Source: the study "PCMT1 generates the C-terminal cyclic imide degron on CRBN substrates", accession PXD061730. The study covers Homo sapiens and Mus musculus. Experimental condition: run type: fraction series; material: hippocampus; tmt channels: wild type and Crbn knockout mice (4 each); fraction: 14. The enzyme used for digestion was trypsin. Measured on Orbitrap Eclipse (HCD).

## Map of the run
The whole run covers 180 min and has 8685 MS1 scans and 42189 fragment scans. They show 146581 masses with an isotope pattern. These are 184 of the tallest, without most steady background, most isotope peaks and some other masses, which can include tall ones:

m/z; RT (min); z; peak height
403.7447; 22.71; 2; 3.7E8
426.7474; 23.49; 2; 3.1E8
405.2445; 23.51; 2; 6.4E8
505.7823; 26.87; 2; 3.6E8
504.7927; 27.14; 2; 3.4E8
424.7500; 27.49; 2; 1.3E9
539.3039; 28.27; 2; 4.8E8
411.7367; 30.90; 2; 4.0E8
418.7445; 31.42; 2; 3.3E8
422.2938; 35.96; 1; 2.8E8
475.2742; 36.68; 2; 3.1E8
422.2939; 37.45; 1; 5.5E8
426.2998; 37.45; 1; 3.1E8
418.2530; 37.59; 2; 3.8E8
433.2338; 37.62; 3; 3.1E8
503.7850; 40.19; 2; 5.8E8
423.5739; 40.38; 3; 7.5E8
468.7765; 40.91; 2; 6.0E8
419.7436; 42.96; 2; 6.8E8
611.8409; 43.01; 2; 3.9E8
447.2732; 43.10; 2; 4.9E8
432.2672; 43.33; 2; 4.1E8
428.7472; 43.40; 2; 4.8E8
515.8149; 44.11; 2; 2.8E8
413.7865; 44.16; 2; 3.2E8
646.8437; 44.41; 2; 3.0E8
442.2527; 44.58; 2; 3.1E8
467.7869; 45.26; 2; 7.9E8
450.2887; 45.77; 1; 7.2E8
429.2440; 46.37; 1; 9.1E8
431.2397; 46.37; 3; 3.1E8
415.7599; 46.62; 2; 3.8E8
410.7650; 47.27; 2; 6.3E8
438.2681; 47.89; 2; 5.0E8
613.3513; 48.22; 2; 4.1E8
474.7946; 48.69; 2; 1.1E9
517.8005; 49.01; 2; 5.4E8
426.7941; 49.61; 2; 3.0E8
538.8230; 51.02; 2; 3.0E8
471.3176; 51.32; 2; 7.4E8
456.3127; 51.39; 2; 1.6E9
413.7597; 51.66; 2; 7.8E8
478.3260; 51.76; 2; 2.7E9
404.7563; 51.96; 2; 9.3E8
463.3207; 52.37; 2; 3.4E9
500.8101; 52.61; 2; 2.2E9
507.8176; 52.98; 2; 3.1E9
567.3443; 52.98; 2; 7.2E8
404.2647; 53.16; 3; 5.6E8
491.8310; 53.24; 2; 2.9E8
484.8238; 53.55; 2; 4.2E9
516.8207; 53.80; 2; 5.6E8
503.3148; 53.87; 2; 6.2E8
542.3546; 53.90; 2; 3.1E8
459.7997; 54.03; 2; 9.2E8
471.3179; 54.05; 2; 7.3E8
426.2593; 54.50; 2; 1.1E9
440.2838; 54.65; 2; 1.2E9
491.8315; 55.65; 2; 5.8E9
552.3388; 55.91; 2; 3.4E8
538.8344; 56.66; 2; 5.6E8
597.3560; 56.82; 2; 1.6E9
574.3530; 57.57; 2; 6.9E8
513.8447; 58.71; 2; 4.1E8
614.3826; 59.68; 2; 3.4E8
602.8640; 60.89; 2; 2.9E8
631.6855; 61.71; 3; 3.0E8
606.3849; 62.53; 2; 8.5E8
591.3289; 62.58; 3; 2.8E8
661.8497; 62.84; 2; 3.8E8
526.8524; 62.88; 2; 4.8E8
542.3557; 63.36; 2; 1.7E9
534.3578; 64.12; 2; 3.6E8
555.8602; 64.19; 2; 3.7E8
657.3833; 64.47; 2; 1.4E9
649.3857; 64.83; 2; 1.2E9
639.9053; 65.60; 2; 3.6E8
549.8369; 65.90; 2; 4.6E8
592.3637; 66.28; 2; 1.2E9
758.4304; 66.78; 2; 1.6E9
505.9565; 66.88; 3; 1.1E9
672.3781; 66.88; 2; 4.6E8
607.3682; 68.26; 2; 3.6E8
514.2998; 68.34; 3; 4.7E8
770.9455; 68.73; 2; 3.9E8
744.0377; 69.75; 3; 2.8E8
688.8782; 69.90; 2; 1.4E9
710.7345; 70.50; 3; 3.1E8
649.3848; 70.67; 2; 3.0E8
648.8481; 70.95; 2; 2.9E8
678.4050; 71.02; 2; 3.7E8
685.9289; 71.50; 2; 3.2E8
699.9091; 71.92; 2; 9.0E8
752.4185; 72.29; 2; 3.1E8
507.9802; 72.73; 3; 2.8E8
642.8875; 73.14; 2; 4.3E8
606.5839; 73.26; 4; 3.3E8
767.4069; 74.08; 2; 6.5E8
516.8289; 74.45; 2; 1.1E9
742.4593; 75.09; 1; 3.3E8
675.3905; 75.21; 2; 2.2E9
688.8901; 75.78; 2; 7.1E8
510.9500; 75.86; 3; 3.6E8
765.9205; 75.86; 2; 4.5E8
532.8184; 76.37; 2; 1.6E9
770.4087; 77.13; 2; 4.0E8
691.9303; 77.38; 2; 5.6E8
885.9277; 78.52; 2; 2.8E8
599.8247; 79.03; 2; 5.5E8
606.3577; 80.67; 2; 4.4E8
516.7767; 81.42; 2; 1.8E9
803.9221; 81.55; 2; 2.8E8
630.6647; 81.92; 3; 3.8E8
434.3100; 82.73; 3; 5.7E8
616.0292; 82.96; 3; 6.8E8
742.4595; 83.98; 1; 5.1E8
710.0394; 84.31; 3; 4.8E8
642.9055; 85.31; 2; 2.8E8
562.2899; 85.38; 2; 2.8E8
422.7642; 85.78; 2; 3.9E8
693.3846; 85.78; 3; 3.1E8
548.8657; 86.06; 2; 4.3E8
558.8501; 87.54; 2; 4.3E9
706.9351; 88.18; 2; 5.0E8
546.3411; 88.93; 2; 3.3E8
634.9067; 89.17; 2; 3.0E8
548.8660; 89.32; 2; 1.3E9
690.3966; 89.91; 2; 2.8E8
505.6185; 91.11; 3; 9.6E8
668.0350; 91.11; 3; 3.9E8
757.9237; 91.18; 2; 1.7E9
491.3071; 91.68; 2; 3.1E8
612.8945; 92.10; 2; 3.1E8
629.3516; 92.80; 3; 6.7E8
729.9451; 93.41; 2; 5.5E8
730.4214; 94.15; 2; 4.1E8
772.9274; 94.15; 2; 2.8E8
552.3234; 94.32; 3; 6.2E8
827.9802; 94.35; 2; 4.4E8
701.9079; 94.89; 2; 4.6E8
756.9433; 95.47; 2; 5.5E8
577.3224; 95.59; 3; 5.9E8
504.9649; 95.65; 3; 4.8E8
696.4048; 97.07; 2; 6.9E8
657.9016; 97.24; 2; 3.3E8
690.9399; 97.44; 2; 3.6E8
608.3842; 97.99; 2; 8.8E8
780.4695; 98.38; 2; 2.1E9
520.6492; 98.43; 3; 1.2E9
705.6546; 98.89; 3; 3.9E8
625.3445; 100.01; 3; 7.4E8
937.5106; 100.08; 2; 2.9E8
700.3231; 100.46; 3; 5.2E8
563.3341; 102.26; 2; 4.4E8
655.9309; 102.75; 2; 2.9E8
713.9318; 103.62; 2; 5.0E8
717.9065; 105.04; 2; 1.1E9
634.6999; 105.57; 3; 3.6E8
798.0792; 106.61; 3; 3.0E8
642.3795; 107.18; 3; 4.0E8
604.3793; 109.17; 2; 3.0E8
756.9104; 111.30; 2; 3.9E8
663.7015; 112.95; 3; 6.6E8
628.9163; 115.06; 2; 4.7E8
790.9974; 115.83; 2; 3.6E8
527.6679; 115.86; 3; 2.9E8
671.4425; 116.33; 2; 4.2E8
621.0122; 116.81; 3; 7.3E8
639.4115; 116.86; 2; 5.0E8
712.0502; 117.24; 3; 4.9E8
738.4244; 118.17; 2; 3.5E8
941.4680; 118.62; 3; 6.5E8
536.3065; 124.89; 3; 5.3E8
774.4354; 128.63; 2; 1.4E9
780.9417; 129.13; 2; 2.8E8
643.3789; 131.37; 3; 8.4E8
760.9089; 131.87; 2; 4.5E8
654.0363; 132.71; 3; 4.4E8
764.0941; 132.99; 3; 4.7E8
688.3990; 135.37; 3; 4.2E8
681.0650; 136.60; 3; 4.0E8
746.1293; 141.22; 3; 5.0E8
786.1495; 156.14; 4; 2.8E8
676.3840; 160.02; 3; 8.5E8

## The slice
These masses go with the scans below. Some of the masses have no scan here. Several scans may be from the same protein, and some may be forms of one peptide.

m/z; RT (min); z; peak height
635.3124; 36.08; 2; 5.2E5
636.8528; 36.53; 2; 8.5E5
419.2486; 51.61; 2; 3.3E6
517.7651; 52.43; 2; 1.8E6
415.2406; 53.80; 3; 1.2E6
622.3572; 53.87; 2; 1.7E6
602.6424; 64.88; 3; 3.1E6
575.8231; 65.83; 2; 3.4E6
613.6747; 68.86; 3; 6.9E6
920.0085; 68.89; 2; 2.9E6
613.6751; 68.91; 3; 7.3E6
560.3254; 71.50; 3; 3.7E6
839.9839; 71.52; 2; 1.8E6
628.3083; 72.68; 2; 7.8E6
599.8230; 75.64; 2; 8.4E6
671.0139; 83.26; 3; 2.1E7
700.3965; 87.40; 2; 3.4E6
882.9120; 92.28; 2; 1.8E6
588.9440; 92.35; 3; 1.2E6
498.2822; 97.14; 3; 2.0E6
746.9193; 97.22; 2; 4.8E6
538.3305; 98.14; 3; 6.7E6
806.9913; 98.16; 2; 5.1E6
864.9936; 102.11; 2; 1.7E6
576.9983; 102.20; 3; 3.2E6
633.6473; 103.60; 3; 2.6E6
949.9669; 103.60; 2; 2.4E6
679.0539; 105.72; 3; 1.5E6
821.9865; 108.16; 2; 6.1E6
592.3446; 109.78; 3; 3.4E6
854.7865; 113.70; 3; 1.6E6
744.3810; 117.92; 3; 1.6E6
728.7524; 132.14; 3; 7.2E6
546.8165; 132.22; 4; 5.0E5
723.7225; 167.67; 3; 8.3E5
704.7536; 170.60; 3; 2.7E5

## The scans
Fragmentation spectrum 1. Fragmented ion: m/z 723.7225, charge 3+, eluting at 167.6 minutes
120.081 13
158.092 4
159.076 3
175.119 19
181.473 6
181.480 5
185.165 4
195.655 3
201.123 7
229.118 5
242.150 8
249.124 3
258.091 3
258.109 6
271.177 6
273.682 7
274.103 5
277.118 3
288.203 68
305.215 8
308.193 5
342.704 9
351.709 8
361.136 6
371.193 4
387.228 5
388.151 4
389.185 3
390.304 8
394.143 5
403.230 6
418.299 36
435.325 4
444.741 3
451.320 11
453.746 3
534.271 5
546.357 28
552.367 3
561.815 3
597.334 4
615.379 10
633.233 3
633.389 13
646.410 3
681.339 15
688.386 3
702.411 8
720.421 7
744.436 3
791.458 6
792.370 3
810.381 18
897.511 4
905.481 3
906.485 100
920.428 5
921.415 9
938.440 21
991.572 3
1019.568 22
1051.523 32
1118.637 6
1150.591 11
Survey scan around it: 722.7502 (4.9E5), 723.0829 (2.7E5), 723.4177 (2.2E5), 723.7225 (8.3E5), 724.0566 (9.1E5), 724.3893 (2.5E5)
Peak labels: 120.081 immonium F | 158.092 y1-NH3 | 159.076 internal SA | 175.119 y1 | 201.123 internal DL-CO | 229.118 internal DL | 242.150 internal IQ | 249.124 internal EF-CO | 258.109 internal QE | 271.177 y2-NH3 | 274.103 internal SAD | 277.118 internal EF | 288.203 y2 | 305.215 whole tag | 361.136 internal SSAD | 371.193 internal IQE | 390.304 a1 | 394.143 internal FMD | 403.230 y3 | 418.299 b1 | 534.271 y4 | 546.357 b2 | 615.379 b3-H2O | 633.389 b3 | 681.339 y5 | 702.411 b4-H2O | 720.421 b4 | 791.458 b5 | 792.370 y6-H2O | 810.381 y6 | 906.485 b6 | 920.428 y7-H2O | 921.415 y7-NH3 | 938.440 y7 | 991.572 a7 | 1019.568 b7 | 1051.523 y8 | 1118.637 b8 | 1150.591 y9
Best match: [TMTpro]-IQSSADLVIQEFMDLR [near certain, 99%]
Source protein: Dystonin (Dst, Q91ZU6)

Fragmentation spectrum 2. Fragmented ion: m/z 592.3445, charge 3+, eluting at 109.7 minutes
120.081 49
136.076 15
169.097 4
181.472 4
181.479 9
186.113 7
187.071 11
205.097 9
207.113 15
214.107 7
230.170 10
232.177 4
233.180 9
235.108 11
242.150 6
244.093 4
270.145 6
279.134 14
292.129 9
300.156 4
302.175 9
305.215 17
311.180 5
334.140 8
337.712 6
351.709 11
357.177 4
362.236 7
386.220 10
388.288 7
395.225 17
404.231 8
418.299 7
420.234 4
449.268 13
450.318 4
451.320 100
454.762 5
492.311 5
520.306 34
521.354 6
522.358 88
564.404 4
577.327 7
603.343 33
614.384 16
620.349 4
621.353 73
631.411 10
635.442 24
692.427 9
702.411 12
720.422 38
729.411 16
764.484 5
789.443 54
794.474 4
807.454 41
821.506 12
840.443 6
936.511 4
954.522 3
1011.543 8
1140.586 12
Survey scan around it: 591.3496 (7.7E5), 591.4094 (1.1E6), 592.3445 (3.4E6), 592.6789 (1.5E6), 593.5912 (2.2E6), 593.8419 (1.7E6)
Peak labels: 120.081 immonium F | 187.071 internal GE | 205.097 internal FG | 207.113 internal SF-CO | 235.108 internal SF | 292.129 internal SFG | 300.156 internal GEL | 305.215 whole tag | 334.140 internal FGE | 362.236 b1 | 449.268 b2 | 451.320 y1 | 492.311 a3 | 520.306 b3 | 522.358 y2 | 603.343 b4-H2O | 621.353 b4 | 635.442 y3 | 692.427 a5 | 702.411 b5-H2O | 720.422 b5 | 764.484 y4 | 789.443 b6-H2O | 807.454 b6 | 821.506 y5 | 936.511 b7-H2O | 954.522 b7 | 1011.543 b8 | 1140.586 b9
Best match: [TMTpro]-GSATVSFGELAK[TMTpro] [near certain, 99%]
Source protein: Arginine-hydroxylase NDUFAF5, mitochondrial (Ndufaf5, A2APY7)

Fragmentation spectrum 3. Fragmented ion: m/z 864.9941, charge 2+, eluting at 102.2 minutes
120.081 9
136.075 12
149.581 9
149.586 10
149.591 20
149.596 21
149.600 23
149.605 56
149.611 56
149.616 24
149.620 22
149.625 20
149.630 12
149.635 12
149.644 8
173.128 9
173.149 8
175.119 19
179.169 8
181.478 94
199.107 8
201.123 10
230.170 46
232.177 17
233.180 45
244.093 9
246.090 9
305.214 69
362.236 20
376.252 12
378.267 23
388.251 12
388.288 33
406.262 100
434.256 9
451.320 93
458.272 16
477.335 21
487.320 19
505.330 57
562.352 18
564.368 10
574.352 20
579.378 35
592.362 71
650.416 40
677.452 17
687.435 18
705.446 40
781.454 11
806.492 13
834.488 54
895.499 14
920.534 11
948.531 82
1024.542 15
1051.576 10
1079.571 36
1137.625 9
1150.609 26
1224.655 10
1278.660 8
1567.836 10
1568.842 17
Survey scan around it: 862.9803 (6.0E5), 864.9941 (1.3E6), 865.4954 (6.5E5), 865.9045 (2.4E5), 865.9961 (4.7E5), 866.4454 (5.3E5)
Peak labels: 173.128 internal SL-CO | 201.123 internal SL | 244.093 internal EN | 246.090 internal NM | 305.214 whole tag | 378.267 a1 | 406.262 b1 | 451.320 y1 | 477.335 a2 | 487.320 b2-H2O | 505.330 b2 | 562.352 y2-NH3 | 564.368 a3 | 574.352 b3-H2O | 579.378 y2 | 592.362 b3 | 650.416 y3 | 677.452 a4 | 687.435 b4-H2O | 705.446 b4 | 781.454 y4 | 806.492 a5 | 834.488 b5 | 895.499 y5 | 920.534 a6 | 948.531 b6 | 1024.542 y6 | 1051.576 a7 | 1079.571 b7 | 1137.625 y7 | 1150.609 b8 | 1224.655 y8 | 1278.660 b9
Best match: [TMTpro]-TVSLENMAQK[TMTpro] [near certain, 99%]
Source protein: Dystonin (Dst, Q91ZU6)

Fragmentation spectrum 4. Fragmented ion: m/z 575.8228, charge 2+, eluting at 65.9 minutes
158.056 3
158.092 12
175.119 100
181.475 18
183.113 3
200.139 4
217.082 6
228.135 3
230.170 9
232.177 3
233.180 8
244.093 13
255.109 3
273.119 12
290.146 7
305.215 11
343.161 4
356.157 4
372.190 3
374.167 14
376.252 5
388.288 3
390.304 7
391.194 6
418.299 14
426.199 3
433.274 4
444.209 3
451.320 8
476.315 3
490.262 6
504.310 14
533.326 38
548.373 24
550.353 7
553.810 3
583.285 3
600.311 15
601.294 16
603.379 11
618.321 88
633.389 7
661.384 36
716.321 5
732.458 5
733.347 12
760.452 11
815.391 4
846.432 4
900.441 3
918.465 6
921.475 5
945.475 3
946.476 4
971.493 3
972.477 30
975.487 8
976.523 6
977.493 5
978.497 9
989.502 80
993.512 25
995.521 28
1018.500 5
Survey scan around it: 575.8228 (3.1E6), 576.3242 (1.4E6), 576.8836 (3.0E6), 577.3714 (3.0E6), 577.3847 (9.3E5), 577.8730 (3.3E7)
Peak labels: 158.092 y1-NH3 | 175.119 y1 | 200.139 internal QV-CO | 217.082 internal TD | 228.135 internal QV | 244.093 internal DQ | 273.119 y2-NH3 | 290.146 y2 | 305.215 whole tag | 343.161 internal DQV | 374.167 y3-NH3 | 390.304 a1 | 391.194 y3 | 418.299 b1 | 444.209 internal DQVT | 490.262 y4 | 533.326 b2 | 600.311 y5-H2O | 601.294 y5-NH3 | 618.321 y5 | 633.389 a3 | 661.384 b3 | 716.321 y6-NH3 | 732.458 a4 | 733.347 y6 | 760.452 b4 | 976.523 b6
Best match: [TMTpro]-LDQVTDR [near certain, 99%]
Source protein: Dystonin (Dst, Q91ZU6)

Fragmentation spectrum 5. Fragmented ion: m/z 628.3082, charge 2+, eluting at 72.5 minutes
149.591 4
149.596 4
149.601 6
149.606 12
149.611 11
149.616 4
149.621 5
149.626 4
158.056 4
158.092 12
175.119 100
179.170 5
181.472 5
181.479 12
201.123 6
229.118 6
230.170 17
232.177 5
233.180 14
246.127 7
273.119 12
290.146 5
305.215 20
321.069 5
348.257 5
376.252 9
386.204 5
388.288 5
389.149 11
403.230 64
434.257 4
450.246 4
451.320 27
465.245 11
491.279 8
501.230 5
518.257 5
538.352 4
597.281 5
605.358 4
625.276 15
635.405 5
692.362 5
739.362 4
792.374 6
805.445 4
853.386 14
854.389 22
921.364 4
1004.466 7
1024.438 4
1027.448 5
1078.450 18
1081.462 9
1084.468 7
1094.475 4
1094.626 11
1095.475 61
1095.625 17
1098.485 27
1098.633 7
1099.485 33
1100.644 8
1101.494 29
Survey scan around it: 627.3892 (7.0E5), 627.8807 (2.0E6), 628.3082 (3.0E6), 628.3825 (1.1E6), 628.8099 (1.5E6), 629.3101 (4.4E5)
Peak labels: 158.092 y1-NH3 | 175.119 y1 | 273.119 y2-NH3 | 290.146 y2 | 305.215 whole tag | 386.204 y3-NH3 | 389.149 internal C[Carbamidomethyl]ID | 403.230 y3 | 465.245 b1 | 501.230 y4-NH3 | 518.257 y4 | 597.281 a2 | 625.276 b2 | 853.386 b4
Best match: [TMTpro]-C[Carbamidomethyl]C[Carbamidomethyl]IDLDR [near certain, 99%]
Source protein: Isoform 2 of Nuclear receptor-interacting protein 2 (Nrip2, Q9JHR9-2)

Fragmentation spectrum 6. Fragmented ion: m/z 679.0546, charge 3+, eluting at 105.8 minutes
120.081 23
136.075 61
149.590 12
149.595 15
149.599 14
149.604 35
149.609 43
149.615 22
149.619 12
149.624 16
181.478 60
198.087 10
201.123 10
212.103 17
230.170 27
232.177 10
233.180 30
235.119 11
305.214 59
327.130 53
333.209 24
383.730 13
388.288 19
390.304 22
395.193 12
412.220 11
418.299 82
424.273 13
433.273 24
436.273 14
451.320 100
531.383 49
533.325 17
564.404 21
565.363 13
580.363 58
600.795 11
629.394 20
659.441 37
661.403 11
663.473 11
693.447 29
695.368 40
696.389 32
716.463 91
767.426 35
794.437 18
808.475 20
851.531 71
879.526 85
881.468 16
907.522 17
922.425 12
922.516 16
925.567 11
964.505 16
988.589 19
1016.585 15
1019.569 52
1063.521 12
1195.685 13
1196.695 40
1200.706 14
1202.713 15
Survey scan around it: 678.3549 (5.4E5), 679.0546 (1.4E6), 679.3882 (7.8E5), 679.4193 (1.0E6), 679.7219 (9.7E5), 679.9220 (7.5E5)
Peak labels: 136.075 immonium Y | 305.214 whole tag | 327.130 internal PND | 390.304 a1 | 418.299 b1 | 451.320 y1 | 531.383 b2 | 580.363 y2 | 659.441 b3 | 693.447 y3 | 716.463 b4 | 808.475 y4 | 851.531 a5 | 879.526 b5 | 922.516 y5 | 988.589 a6 | 1016.585 b6 | 1019.569 y6
Best match: [TMTpro]-LLQGYHPNDIEK[TMTpro] [near certain, 99%]
Source protein: Dystonin (Dst, Q91ZU6)

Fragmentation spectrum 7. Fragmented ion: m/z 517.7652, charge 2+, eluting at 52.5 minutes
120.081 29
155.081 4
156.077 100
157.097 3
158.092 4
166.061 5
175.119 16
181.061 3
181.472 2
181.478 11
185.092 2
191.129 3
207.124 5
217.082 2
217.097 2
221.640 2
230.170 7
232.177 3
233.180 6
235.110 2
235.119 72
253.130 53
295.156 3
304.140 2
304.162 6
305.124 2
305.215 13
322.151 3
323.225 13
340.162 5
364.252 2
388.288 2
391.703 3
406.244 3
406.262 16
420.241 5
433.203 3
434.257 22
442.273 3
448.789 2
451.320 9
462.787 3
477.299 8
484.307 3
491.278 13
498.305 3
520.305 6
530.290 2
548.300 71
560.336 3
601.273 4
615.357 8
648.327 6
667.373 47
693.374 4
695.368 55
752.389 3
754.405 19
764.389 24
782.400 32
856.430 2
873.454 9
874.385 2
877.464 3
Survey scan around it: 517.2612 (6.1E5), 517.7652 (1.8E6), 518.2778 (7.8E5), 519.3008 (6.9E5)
Peak labels: 120.081 immonium F | 156.077 y1 | 157.097 internal SP-CO | 185.092 internal SP | 217.097 internal FS-H2O | 235.110 internal FS | 235.119 y2-H2O | 253.130 y2 | 305.215 whole tag | 322.151 y3-H2O | 340.162 y3 | 406.262 a1 | 434.257 b1 | 491.278 b2 | 520.305 a3 | 530.290 b3-H2O | 548.300 b3 | 601.273 y6 | 667.373 a4 | 695.368 b4 | 754.405 a5 | 764.389 b5-H2O | 782.400 b5
Best match: [TMTpro]-EGGFSPH [near certain, 99%]
Source protein: Arginine-hydroxylase NDUFAF5, mitochondrial (Ndufaf5, A2APY7)

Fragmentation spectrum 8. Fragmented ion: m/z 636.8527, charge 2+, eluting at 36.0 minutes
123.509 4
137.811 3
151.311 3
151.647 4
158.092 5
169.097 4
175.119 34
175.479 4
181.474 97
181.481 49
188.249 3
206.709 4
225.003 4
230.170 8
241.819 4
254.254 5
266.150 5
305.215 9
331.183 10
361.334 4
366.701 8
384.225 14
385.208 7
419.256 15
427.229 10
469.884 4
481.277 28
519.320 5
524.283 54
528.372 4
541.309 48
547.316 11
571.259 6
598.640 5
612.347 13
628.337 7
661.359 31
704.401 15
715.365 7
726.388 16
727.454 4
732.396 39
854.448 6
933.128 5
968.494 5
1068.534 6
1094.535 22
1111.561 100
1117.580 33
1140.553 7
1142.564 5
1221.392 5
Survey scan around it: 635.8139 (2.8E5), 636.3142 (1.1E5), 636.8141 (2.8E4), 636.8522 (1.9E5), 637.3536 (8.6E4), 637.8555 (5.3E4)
Peak labels: 158.092 y1-NH3 | 175.119 y1 | 266.150 internal APP | 305.215 whole tag | 419.256 b1 | 427.229 y4-NH3 | 519.320 a2 | 524.283 y5-NH3 | 541.309 y5 | 547.316 b2 | 612.347 y6 | 628.337 prec-NH3^2 | 661.359 b3 | 704.401 a4 | 715.365 b4-NH3 | 726.388 y7 | 732.396 b4 | 854.448 y8
Best match: [TMTpro]-NQNAPPATR [near certain, 99%]
Source protein: Myotubularin-related protein 13 (Sbf2, E9PXF8)

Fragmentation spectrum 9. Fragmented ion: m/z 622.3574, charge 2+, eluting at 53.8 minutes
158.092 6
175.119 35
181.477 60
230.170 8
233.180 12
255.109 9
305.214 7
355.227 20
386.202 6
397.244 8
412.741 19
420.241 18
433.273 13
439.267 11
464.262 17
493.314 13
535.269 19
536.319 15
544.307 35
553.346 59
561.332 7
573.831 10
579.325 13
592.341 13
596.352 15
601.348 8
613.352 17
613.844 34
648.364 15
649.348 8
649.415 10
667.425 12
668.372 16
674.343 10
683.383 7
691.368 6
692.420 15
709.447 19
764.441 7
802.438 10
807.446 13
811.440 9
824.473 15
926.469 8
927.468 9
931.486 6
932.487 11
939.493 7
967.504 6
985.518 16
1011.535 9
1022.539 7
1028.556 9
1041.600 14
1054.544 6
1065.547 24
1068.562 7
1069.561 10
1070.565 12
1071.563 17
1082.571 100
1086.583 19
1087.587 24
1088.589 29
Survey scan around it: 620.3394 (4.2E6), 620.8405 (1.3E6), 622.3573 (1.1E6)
Peak labels: 158.092 y1-NH3 | 175.119 y1 | 305.214 whole tag | 355.227 y6^2 | 386.202 b4-NH3^2 | 412.741 y7^2 | 420.241 b1 | 439.267 y4-NH3 | 535.269 b2 | 536.319 y5-NH3 | 553.346 y5 | 613.352 prec-H2O^2 | 613.844 prec-NH3^2 | 674.343 b3-NH3 | 691.368 b3 | 692.420 y6-NH3 | 709.447 y6 | 807.446 y7-NH3 | 824.473 y7 | 939.493 b6-NH3
Best match: [TMTpro]-DDRPPALR [very likely, 95%]
Source protein: Dihydropyrimidinase-related protein 1 (Crmp1, Q6P1J1)

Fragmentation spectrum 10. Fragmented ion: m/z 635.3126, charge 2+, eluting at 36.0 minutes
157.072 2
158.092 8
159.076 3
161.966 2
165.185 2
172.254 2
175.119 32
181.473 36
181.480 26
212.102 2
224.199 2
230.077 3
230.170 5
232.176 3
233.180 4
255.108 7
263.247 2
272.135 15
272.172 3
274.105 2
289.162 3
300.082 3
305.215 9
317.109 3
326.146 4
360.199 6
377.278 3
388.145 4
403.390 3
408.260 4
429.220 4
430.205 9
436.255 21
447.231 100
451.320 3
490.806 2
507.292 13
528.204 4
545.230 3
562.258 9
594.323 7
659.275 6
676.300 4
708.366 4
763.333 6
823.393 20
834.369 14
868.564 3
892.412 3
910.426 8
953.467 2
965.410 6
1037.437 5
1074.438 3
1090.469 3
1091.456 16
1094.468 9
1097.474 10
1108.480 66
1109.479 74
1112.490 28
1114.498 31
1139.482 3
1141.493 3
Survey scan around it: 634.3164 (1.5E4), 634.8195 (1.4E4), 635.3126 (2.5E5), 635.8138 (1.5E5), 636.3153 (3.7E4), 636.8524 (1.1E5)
Peak labels: 158.092 y1-NH3 | 159.076 internal AS | 175.119 y1 | 230.077 internal ND | 272.135 y2-NH3 | 274.105 internal DSA | 289.162 y2 | 305.215 whole tag | 317.109 internal SND | 360.199 y3 | 388.145 internal ASND | 408.260 a1 | 429.220 y4-H2O | 430.205 y4-NH3 | 436.255 b1 | 447.231 y4 | 507.292 b2 | 545.230 y5-NH3 | 562.258 y5 | 594.323 b3 | 659.275 y6-NH3 | 676.300 y6 | 708.366 b4 | 763.333 y7 | 823.393 b5 | 834.369 y8 | 892.412 b6-H2O | 910.426 b6
Best match: [TMTpro]-MASNDSANR [near certain, 99%]
Source protein: Dystonin (Dst, Q91ZU6)

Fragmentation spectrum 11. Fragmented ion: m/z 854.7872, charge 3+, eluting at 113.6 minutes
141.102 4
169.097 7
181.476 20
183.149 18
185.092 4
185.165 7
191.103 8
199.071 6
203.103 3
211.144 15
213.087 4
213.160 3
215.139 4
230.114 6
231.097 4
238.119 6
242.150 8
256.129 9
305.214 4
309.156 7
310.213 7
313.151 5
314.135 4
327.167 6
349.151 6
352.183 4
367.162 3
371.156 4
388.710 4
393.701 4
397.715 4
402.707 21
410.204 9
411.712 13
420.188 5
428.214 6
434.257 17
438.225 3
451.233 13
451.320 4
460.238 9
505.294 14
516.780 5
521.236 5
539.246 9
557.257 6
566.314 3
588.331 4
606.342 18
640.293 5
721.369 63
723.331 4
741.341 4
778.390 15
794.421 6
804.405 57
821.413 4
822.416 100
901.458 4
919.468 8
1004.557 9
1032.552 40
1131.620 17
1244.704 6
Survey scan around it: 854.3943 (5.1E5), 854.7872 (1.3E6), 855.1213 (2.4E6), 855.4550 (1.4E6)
Peak labels: 141.102 internal PA-CO | 169.097 internal PA | 183.149 internal PI-CO | 185.092 internal TT-H2O | 185.165 internal IV-CO | 191.103 y2 | 203.103 internal TT | 211.144 internal PI | 213.087 internal TE-H2O | 213.160 internal IV | 215.139 internal LT | 230.114 internal TQ | 231.097 internal TE | 238.119 internal PAS-H2O | 242.150 internal IQ | 256.129 internal PAS | 305.214 whole tag | 310.213 internal PIV | 314.135 internal DTP | 327.167 internal PASA | 428.214 internal PASAT | 434.257 b1 | 505.294 b2 | 557.257 internal PASATE | 588.331 b3-H2O | 606.342 b3 | 721.369 b4 | 794.421 a5 | 804.405 b5-H2O | 822.416 b5 | 901.458 b6-H2O | 919.468 b6 | 1004.557 a7 | 1032.552 b7 | 1131.620 b8 | 1244.704 b9
Best match: [TMTpro]-EATDTPIVIQPASATETTQLTA [very likely, 90%]
Source protein: DnaJ homolog subfamily C member 5 (Dnajc5, P60904)

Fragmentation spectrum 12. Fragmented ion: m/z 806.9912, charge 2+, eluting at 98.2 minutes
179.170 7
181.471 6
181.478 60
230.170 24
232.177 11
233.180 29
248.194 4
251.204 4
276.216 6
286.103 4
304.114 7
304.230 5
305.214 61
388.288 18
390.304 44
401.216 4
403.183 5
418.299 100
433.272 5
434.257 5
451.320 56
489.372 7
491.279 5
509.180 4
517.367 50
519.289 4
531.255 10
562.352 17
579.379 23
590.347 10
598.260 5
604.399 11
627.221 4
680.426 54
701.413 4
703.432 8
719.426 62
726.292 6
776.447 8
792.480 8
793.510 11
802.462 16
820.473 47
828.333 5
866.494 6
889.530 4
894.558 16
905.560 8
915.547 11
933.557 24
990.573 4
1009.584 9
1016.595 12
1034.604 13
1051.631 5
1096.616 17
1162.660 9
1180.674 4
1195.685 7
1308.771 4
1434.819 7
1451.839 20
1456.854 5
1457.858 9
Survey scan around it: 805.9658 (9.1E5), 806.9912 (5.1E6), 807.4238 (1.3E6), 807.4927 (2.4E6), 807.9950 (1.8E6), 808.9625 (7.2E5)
Peak labels: 286.103 internal SDT-H2O | 304.114 internal SDT | 305.214 whole tag | 390.304 a1 | 403.183 internal VSDT | 418.299 b1 | 451.320 y1 | 489.372 a2 | 517.367 b2 | 562.352 y2-NH3 | 579.379 y2 | 604.399 b3 | 680.426 y3 | 701.413 b4-H2O | 719.426 b4 | 792.480 a5 | 793.510 y4 | 802.462 b5-H2O | 820.473 b5 | 894.558 y5 | 905.560 a6 | 915.547 b6-H2O | 933.557 b6 | 1009.584 y6 | 1016.595 b7-H2O | 1034.604 b7 | 1096.616 y7 | 1162.660 b8 | 1195.685 y8
Best match: [TMTpro]-LVSDTITQK[TMTpro] [near certain, 99%]
Source protein: Dystonin (Dst, Q91ZU6)

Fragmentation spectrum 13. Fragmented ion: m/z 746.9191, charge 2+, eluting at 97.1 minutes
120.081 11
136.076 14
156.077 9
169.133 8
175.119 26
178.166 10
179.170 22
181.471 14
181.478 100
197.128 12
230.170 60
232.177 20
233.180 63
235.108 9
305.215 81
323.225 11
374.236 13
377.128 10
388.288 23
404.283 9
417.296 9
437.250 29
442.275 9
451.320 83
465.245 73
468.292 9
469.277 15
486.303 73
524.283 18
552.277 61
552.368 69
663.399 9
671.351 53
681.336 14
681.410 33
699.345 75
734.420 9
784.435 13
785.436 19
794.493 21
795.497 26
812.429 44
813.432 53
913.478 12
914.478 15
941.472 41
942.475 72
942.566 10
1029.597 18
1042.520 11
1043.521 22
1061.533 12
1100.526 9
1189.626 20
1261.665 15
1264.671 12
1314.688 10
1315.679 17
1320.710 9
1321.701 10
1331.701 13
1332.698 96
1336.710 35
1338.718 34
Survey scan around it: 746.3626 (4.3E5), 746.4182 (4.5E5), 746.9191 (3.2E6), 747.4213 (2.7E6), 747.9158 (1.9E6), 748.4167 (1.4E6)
Peak labels: 120.081 immonium F | 305.215 whole tag | 437.250 a1 | 451.320 y1 | 465.245 b1 | 524.283 a2 | 552.277 b2 | 552.368 y2 | 663.399 y3-H2O | 671.351 a3 | 681.336 b3-H2O | 681.410 y3 | 699.345 b3 | 784.435 a4 | 794.493 y4 | 812.429 b4 | 913.478 a5 | 941.472 b5 | 1042.520 b6
Best match: [TMTpro]-C[Carbamidomethyl]SFLETK[TMTpro] [near certain, 99%]
Source protein: Dystonin (Dst, Q91ZU6)

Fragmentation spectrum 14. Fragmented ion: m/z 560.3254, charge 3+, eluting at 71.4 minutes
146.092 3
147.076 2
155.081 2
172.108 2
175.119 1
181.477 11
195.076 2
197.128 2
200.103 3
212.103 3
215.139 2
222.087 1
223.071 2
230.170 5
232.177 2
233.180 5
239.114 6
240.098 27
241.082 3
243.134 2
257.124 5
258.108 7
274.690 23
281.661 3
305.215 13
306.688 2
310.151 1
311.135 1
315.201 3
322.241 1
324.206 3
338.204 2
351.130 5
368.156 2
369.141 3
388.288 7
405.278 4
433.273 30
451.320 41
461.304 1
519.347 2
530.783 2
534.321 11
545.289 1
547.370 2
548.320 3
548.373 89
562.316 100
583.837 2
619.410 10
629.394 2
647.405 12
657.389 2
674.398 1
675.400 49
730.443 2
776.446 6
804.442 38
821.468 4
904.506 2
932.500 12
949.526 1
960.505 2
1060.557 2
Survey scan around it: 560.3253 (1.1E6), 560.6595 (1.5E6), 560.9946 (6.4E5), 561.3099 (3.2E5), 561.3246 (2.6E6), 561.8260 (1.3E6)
Peak labels: 172.108 internal QA-CO | 200.103 internal QA | 215.139 internal EI-CO | 240.098 internal EQ-H2O | 243.134 internal EI | 257.124 internal QQ | 258.108 internal EQ | 274.690 y2^2 | 305.215 whole tag | 405.278 a1 | 433.273 b1 | 451.320 y1 | 534.321 a2 | 545.289 b2-NH3 | 548.373 y2 | 562.316 b2 | 619.410 y3 | 647.405 a3 | 657.389 b3-H2O | 675.400 b3 | 730.443 y4-NH3 | 776.446 a4 | 804.442 b4 | 904.506 a5 | 932.500 b5 | 1060.557 b6
Best match: [TMTpro]-QEIEQQAPK[TMTpro] [near certain, 99%]
Source protein: Dystonin (Dst, Q91ZU6)

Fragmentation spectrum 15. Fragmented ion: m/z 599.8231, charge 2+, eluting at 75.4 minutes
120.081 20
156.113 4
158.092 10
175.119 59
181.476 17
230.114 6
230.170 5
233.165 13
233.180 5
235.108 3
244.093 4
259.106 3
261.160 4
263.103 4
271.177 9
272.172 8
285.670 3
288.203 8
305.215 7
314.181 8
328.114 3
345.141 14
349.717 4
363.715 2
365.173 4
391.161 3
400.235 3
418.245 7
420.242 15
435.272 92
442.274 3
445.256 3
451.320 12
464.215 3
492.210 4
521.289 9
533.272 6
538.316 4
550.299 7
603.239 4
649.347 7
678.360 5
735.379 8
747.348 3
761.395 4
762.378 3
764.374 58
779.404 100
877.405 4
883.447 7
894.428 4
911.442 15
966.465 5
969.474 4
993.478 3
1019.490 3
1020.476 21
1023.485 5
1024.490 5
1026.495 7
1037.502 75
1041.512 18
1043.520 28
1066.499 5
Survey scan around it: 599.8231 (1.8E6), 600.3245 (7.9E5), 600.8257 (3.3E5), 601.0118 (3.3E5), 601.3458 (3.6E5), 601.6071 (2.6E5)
Peak labels: 120.081 immonium F | 158.092 y1-NH3 | 175.119 y1 | 230.114 internal TQ | 233.165 internal FI-CO | 235.108 internal DF-CO | 244.093 internal QD | 261.160 internal FI | 263.103 internal DF | 271.177 y2-NH3 | 288.203 y2 | 305.215 whole tag | 345.141 internal TQD | 391.161 internal QDF | 418.245 y3-NH3 | 420.242 b1 | 435.272 y3 | 492.210 internal TQDF | 521.289 b2 | 533.272 y4-NH3 | 550.299 y4 | 649.347 b3 | 678.360 y5 | 747.348 b4-NH3 | 761.395 y6-H2O | 762.378 y6-NH3 | 764.374 b4 | 779.404 y6 | 883.447 a5 | 911.442 b5
Best match: [TMTpro]-DTQDFIR [near certain, 99%]
Source protein: Dystonin (Dst, Q91ZU6)

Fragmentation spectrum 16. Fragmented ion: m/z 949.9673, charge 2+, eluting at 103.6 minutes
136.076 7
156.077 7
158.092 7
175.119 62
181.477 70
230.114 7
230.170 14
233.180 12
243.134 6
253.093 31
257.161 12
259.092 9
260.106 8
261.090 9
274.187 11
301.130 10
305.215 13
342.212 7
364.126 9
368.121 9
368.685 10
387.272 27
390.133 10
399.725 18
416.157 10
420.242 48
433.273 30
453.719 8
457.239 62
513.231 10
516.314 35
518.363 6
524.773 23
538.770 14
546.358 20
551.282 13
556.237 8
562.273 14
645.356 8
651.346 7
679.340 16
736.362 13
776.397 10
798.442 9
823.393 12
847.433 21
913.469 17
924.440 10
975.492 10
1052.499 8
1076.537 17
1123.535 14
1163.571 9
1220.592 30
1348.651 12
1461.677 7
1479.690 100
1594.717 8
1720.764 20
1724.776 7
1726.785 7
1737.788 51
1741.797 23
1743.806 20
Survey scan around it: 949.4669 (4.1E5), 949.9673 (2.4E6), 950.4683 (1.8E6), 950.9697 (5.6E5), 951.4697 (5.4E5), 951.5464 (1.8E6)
Peak labels: 158.092 y1-NH3 | 175.119 y1 | 230.114 internal TQ | 243.134 internal EI | 257.161 y2-NH3 | 259.092 internal EE | 260.106 internal MQ | 261.090 internal ME | 274.187 y2 | 305.215 whole tag | 387.272 y3 | 390.133 internal MEE | 420.242 b1 | 516.314 y4 | 538.770 y9^2 | 551.282 b2 | 645.356 y5 | 651.346 a3 | 679.340 b3 | 736.362 b4 | 776.397 y6 | 823.393 b5 | 847.433 y7 | 924.440 b6 | 975.492 y8 | 1052.499 b7 | 1076.537 y9 | 1123.535 b8 | 1163.571 y10 | 1220.592 y11 | 1348.651 y12 | 1461.677 y13-H2O | 1479.690 y13
Best match: [TMTpro]-DMQGSTQAMEEIVR [near certain, 99%]
Source protein: Dystonin (Dst, Q91ZU6)

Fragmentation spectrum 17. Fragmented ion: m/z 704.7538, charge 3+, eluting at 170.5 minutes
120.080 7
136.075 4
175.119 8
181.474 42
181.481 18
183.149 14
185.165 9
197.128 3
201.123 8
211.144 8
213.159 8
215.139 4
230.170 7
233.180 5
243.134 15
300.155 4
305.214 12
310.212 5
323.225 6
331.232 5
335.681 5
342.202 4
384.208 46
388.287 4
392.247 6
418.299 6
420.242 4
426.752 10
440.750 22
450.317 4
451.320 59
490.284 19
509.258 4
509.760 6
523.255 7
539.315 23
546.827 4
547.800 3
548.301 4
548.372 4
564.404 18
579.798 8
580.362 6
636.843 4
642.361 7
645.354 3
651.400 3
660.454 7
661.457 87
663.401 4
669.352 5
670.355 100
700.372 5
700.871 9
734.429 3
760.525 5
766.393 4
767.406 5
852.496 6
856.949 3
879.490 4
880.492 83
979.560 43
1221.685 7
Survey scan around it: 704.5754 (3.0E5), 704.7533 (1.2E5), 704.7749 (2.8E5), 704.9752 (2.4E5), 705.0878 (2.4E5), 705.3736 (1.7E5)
Peak labels: 120.080 immonium F | 183.149 internal PI-CO | 185.165 internal IV-CO | 197.128 internal VP | 211.144 internal PI | 213.159 internal IV | 215.139 internal LE-CO | 243.134 internal LE | 305.214 whole tag | 310.212 internal PIV | 331.232 y3^2 | 342.202 internal VLE | 392.247 b1 | 451.320 y1 | 539.315 b2 | 564.404 y2 | 642.361 a3 | 661.457 y3 | 670.355 b3 | 760.525 y4 | 767.406 b4 | 852.496 y12-NH3^2 | 880.492 b5 | 979.560 b6 | 1221.685 b8
Best match: [TMTpro]-SFMPIVLEMVPLK[TMTpro] [near certain, 99%]
Source protein: Cytochrome c oxidase subunit 2 (Mtco2, P00405)

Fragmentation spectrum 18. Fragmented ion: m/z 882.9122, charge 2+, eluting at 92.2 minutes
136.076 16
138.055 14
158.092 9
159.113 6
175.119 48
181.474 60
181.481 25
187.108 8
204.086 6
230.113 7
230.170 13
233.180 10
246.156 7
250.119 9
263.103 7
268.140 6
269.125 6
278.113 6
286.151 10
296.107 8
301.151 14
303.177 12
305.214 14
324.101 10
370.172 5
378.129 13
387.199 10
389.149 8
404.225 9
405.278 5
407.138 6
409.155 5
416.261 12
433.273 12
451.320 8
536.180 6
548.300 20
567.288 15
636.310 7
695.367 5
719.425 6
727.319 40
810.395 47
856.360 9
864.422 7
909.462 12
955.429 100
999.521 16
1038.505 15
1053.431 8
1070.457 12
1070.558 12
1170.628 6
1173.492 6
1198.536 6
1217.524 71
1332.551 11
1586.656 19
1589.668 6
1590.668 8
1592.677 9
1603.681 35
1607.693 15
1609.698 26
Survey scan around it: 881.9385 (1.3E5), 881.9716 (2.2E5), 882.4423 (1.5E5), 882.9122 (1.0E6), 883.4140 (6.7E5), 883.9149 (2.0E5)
Peak labels: 136.076 immonium Y | 158.092 y1-NH3 | 175.119 y1 | 230.113 internal TQ | 263.103 internal DF | 286.151 y2-NH3 | 296.107 internal C[Carbamidomethyl]Y-CO | 303.177 y2 | 305.214 whole tag | 324.101 internal C[Carbamidomethyl]Y | 378.129 internal DFD | 387.199 y3-NH3 | 389.149 internal VEC[Carbamidomethyl] | 404.225 y3 | 405.278 a1 | 433.273 b1 | 548.300 b2 | 567.288 y4 | 695.367 b3 | 727.319 y5 | 810.395 b4 | 856.360 y6 | 909.462 b5 | 955.429 y7 | 1038.505 b6 | 1053.431 y8-NH3 | 1070.457 y8 | 1198.536 b7 | 1217.524 y9 | 1332.551 y10
Best match: [TMTpro]-QDFDVEC[Carbamidomethyl]YTQR [near certain, 99%]
Source protein: CRK SH3-binding GNRP (Rapgef1, Q3UHC1)

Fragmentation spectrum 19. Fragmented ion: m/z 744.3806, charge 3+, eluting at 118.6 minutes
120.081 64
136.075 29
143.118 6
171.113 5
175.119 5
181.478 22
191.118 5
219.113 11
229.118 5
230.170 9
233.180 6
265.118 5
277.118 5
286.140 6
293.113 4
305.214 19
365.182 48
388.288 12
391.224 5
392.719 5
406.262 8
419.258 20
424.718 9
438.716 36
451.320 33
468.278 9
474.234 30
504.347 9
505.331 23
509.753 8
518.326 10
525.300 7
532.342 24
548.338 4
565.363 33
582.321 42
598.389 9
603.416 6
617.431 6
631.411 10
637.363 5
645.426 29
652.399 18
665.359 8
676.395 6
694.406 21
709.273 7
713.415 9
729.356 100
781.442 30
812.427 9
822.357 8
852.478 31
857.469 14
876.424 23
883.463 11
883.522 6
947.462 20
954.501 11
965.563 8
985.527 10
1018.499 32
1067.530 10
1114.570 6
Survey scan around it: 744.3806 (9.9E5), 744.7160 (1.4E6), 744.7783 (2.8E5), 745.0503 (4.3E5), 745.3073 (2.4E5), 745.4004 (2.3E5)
Peak labels: 120.081 immonium F | 136.075 immonium Y | 143.118 internal AV-CO | 171.113 internal AV | 191.118 internal FA-CO | 219.113 internal FA | 229.118 internal VE | 265.118 internal YE-CO | 286.140 internal VEG | 293.113 internal YE | 305.214 whole tag | 451.320 y1 | 468.278 b1 | 525.300 b2 | 548.338 y2-NH3 | 565.363 y2 | 582.321 b3 | 665.359 b4-CH4SO | 676.395 y3-H2O | 694.406 y3 | 729.356 b4 | 812.427 b5-CH4SO | 857.469 y4 | 876.424 b5 | 883.463 b6-CH4SO | 947.462 b6 | 954.501 b7-CH4SO | 985.527 y6 | 1018.499 b7 | 1114.570 y7
Best match: [TMTpro]-YGGM[Oxidation]FAAVEGAYENK[TMTpro] [near certain, 99%]
Source protein: Dihydropyrimidinase-related protein 1 (Crmp1, Q6P1J1)

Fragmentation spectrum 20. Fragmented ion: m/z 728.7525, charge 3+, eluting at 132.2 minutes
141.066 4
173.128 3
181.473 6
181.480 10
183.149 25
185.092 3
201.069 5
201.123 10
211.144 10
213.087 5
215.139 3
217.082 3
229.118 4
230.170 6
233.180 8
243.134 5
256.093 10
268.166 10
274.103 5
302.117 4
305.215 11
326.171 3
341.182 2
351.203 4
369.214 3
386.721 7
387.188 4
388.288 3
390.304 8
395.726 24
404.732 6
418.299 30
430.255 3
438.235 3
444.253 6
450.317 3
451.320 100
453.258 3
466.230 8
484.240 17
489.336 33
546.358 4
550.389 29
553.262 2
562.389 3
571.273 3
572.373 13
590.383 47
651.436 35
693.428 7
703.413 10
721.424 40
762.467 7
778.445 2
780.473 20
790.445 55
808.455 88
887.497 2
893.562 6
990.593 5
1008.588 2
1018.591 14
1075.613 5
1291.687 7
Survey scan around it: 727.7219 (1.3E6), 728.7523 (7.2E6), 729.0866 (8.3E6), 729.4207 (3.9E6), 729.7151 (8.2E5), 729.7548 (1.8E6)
Peak labels: 173.128 internal TV-CO | 183.149 internal PI-CO | 185.092 internal SP | 201.123 internal TV | 211.144 internal PI | 215.139 internal LE-CO | 217.082 internal TD | 229.118 internal DL | 243.134 internal LE | 256.093 internal GTD-H2O | 268.166 internal PIG | 274.103 internal GTD | 305.215 whole tag | 369.214 internal PIGT | 387.188 internal IGTD | 390.304 a1 | 418.299 b1 | 451.320 y1 | 484.240 internal PIGTD | 489.336 b2 | 550.389 y2 | 562.389 a3 | 572.373 b3-H2O | 590.383 b3 | 651.436 y3 | 693.428 a4 | 703.413 b4-H2O | 721.424 b4 | 762.467 y4-H2O | 780.473 y4 | 790.445 b5-H2O | 808.455 b5 | 887.497 b6-H2O | 893.562 y5 | 990.593 a7 | 1008.588 y6 | 1018.591 b7 | 1075.613 b8 | 1291.687 b10
Best match: [TMTpro]-LATMSPIGTDLETVK[TMTpro] [near certain, 99%]
Source protein: Dystonin (Dst, Q91ZU6)

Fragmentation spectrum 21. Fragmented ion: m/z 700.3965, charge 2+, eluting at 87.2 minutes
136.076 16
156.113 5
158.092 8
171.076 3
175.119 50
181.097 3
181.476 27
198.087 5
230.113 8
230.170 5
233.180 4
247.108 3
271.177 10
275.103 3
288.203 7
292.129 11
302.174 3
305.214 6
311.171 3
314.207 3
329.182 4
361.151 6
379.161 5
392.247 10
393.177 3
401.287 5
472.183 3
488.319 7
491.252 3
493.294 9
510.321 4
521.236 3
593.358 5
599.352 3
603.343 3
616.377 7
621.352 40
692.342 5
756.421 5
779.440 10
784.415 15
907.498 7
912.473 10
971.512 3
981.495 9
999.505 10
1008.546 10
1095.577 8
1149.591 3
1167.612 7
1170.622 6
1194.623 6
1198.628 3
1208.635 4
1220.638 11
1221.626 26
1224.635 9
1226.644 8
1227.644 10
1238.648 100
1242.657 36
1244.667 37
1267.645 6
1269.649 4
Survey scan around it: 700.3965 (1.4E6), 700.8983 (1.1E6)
Peak labels: 136.076 immonium Y | 158.092 y1-NH3 | 175.119 y1 | 271.177 y2-NH3 | 288.203 y2 | 305.214 whole tag | 311.171 internal QSL-H2O | 314.207 internal SLL | 329.182 internal QSL | 361.151 internal YQS-H2O | 379.161 internal YQS | 392.247 b1 | 393.177 internal TQY | 401.287 y3 | 488.319 y4 | 493.294 b2 | 521.236 internal TQYQ | 593.358 a3 | 599.352 y5-NH3 | 603.343 b3-H2O | 616.377 y5 | 621.352 b3 | 756.421 a4 | 779.440 y6 | 784.415 b4 | 907.498 y7 | 912.473 b5 | 971.512 a6 | 981.495 b6-H2O | 999.505 b6 | 1008.546 y8
Best match: [TMTpro]-STQYQSLLR [near certain, 99%]
Source protein: Dystonin (Dst, Q91ZU6)

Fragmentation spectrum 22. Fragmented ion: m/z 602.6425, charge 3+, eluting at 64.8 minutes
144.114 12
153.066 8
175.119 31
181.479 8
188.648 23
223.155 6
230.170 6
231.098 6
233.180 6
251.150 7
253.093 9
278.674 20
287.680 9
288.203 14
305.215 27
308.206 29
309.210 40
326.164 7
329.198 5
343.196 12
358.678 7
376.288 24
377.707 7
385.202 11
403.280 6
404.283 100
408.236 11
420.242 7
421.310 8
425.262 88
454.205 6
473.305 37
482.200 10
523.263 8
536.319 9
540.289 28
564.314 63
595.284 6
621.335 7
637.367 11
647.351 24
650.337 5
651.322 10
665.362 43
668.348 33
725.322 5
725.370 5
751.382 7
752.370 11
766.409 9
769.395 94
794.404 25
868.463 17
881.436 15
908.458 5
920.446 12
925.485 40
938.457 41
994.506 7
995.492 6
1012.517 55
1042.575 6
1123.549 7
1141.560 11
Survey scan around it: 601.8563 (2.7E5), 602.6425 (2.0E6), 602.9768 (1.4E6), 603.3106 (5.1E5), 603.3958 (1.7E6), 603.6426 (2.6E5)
Peak labels: 175.119 y1 | 223.155 internal HI-CO | 231.098 internal TE | 251.150 internal HI | 253.093 internal DH | 288.203 y2 | 305.215 whole tag | 326.164 y5-NH3^2 | 376.288 a1 | 385.202 y6^2 | 404.283 b1 | 408.236 y3-NH3 | 425.262 y3 | 482.200 internal TQDH | 523.263 y4-NH3 | 536.319 a2 | 540.289 y4 | 564.314 b2 | 637.367 a3 | 647.351 b3-H2O | 650.337 y5-H2O | 651.322 y5-NH3 | 665.362 b3 | 668.348 y5 | 751.382 y6-H2O | 752.370 y6-NH3 | 766.409 a4 | 769.395 y6 | 794.404 b4 | 868.463 y7 | 881.436 b5 | 908.458 y8-NH3 | 920.446 b6-H2O | 925.485 y8 | 938.457 b6 | 994.506 y9-H2O | 995.492 y9-NH3 | 1012.517 y9 | 1123.549 y10-H2O | 1141.560 y10
Best match: [TMTpro]-VC[Carbamidomethyl]TESGVTQDHIR [near certain, 99%]
Source protein: Myotubularin-related protein 13 (Sbf2, E9PXF8)

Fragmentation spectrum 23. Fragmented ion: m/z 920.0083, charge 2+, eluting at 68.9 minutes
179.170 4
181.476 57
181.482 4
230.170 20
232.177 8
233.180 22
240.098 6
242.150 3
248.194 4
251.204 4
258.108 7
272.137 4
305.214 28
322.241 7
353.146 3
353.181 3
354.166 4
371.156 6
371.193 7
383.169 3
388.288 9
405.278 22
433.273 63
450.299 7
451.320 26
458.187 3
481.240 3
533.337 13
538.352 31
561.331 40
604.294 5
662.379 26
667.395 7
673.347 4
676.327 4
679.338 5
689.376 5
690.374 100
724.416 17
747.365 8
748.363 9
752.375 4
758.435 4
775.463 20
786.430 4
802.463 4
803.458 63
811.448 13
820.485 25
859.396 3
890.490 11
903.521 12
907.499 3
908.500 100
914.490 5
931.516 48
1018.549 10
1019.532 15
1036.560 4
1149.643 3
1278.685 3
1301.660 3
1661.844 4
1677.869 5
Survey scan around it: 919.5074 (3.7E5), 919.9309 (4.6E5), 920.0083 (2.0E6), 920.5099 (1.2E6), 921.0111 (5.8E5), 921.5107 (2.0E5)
Peak labels: 240.098 internal QE-H2O | 242.150 internal LQ | 258.108 internal QE | 305.214 whole tag | 353.181 internal QEL-H2O | 371.156 internal PSGE | 371.193 internal QEL | 405.278 a1 | 433.273 b1 | 451.320 y1 | 458.187 internal PSGES | 533.337 a2 | 538.352 y2 | 561.331 b2 | 662.379 a3 | 667.395 y3 | 673.347 b3-NH3 | 690.374 b3 | 724.416 y4 | 775.463 a4 | 786.430 b4-NH3 | 803.458 b4 | 811.448 y5 | 890.490 y6-H2O | 903.521 a5 | 908.500 y6 | 914.490 b5-NH3 | 931.516 b5 | 1018.549 y7-H2O | 1019.532 y7-NH3 | 1036.560 y7 | 1149.643 y8 | 1278.685 y9 | 1301.660 b9
Best match: [TMTpro]-QQELQPSGESK[TMTpro] [near certain, 99%]
Source protein: Dystonin (Dst, Q91ZU6)

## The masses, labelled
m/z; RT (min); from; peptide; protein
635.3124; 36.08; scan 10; [TMTpro]-MASNDSANR; Dst
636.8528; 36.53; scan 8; [TMTpro]-NQNAPPATR; Sbf2
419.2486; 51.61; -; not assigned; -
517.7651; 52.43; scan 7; [TMTpro]-EGGFSPH; Ndufaf5
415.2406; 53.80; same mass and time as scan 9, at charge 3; [TMTpro]-DDRPPALR; Crmp1
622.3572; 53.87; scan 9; [TMTpro]-DDRPPALR; Crmp1
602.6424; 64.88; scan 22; [TMTpro]-VC[Carbamidomethyl]TESGVTQDHIR; Sbf2
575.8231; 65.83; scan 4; [TMTpro]-LDQVTDR; Dst
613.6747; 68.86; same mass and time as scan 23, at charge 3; [TMTpro]-QQELQPSGESK[TMTpro]; Dst
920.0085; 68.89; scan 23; [TMTpro]-QQELQPSGESK[TMTpro]; Dst
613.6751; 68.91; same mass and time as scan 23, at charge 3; [TMTpro]-QQELQPSGESK[TMTpro]; Dst
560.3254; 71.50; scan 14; [TMTpro]-QEIEQQAPK[TMTpro]; Dst
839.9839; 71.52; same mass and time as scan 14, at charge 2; [TMTpro]-QEIEQQAPK[TMTpro]; Dst
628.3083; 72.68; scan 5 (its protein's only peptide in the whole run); [TMTpro]-C[Carbamidomethyl]C[Carbamidomethyl]IDLDR; Nrip2 (rests on one peptide)
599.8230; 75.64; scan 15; [TMTpro]-DTQDFIR; Dst
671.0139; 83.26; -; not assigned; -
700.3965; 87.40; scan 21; [TMTpro]-STQYQSLLR; Dst
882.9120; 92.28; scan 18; [TMTpro]-QDFDVEC[Carbamidomethyl]YTQR; Rapgef1
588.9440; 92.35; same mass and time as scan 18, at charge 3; [TMTpro]-QDFDVEC[Carbamidomethyl]YTQR; Rapgef1
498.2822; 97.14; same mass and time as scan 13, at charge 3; [TMTpro]-C[Carbamidomethyl]SFLETK[TMTpro]; Dst
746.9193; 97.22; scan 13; [TMTpro]-C[Carbamidomethyl]SFLETK[TMTpro]; Dst
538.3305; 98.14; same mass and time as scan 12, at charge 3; [TMTpro]-LVSDTITQK[TMTpro]; Dst
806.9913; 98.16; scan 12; [TMTpro]-LVSDTITQK[TMTpro]; Dst
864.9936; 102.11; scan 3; [TMTpro]-TVSLENMAQK[TMTpro]; Dst
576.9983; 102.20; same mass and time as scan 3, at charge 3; [TMTpro]-TVSLENMAQK[TMTpro]; Dst
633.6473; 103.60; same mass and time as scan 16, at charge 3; [TMTpro]-DMQGSTQAMEEIVR; Dst
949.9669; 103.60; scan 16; [TMTpro]-DMQGSTQAMEEIVR; Dst
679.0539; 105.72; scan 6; [TMTpro]-LLQGYHPNDIEK[TMTpro]; Dst
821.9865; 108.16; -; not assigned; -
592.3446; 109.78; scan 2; [TMTpro]-GSATVSFGELAK[TMTpro]; Ndufaf5
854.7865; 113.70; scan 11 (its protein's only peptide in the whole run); [TMTpro]-EATDTPIVIQPASATETTQLTA; Dnajc5 (rests on one peptide)
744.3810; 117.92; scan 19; [TMTpro]-YGGM[Oxidation]FAAVEGAYENK[TMTpro]; Crmp1
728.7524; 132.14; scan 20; [TMTpro]-LATMSPIGTDLETVK[TMTpro]; Dst
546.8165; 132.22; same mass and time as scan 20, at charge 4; [TMTpro]-LATMSPIGTDLETVK[TMTpro]; Dst
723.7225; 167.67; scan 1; [TMTpro]-IQSSADLVIQEFMDLR; Dst
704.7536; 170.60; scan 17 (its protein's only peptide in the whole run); [TMTpro]-SFMPIVLEMVPLK[TMTpro]; Mtco2 (rests on one peptide)

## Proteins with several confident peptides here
- Scans 1, 3, 4, 6, 10, 12, 13, 14, 15, 16, 20, 21 and 23: 13 peptides of Dystonin (Dst, Q91ZU6). These scans cover residues 349-360, 1388-1403, 1534-1544, 3618-3631, 3949-3955, 4669-4677, 4715-4723, 4985-4994, 5094-5100, 5156-5164, 5633-5641, 5998-6004 and 6112-6126 of its 7393 residues.
- Scans 2 and 7: 2 peptides of Arginine-hydroxylase NDUFAF5, mitochondrial (Ndufaf5, A2APY7). These scans cover residues 209-215 and 322-333 of its 343 residues.
- Scans 8 and 22: 2 peptides of Myotubularin-related protein 13 (Sbf2, E9PXF8). These scans cover residues 512-520 and 824-836 of its 1872 residues.
- Scans 9 and 19: 2 peptides of Dihydropyrimidinase-related protein 1 (Crmp1, Q6P1J1). These scans cover residues 32-46 and 103-110 of its 686 residues.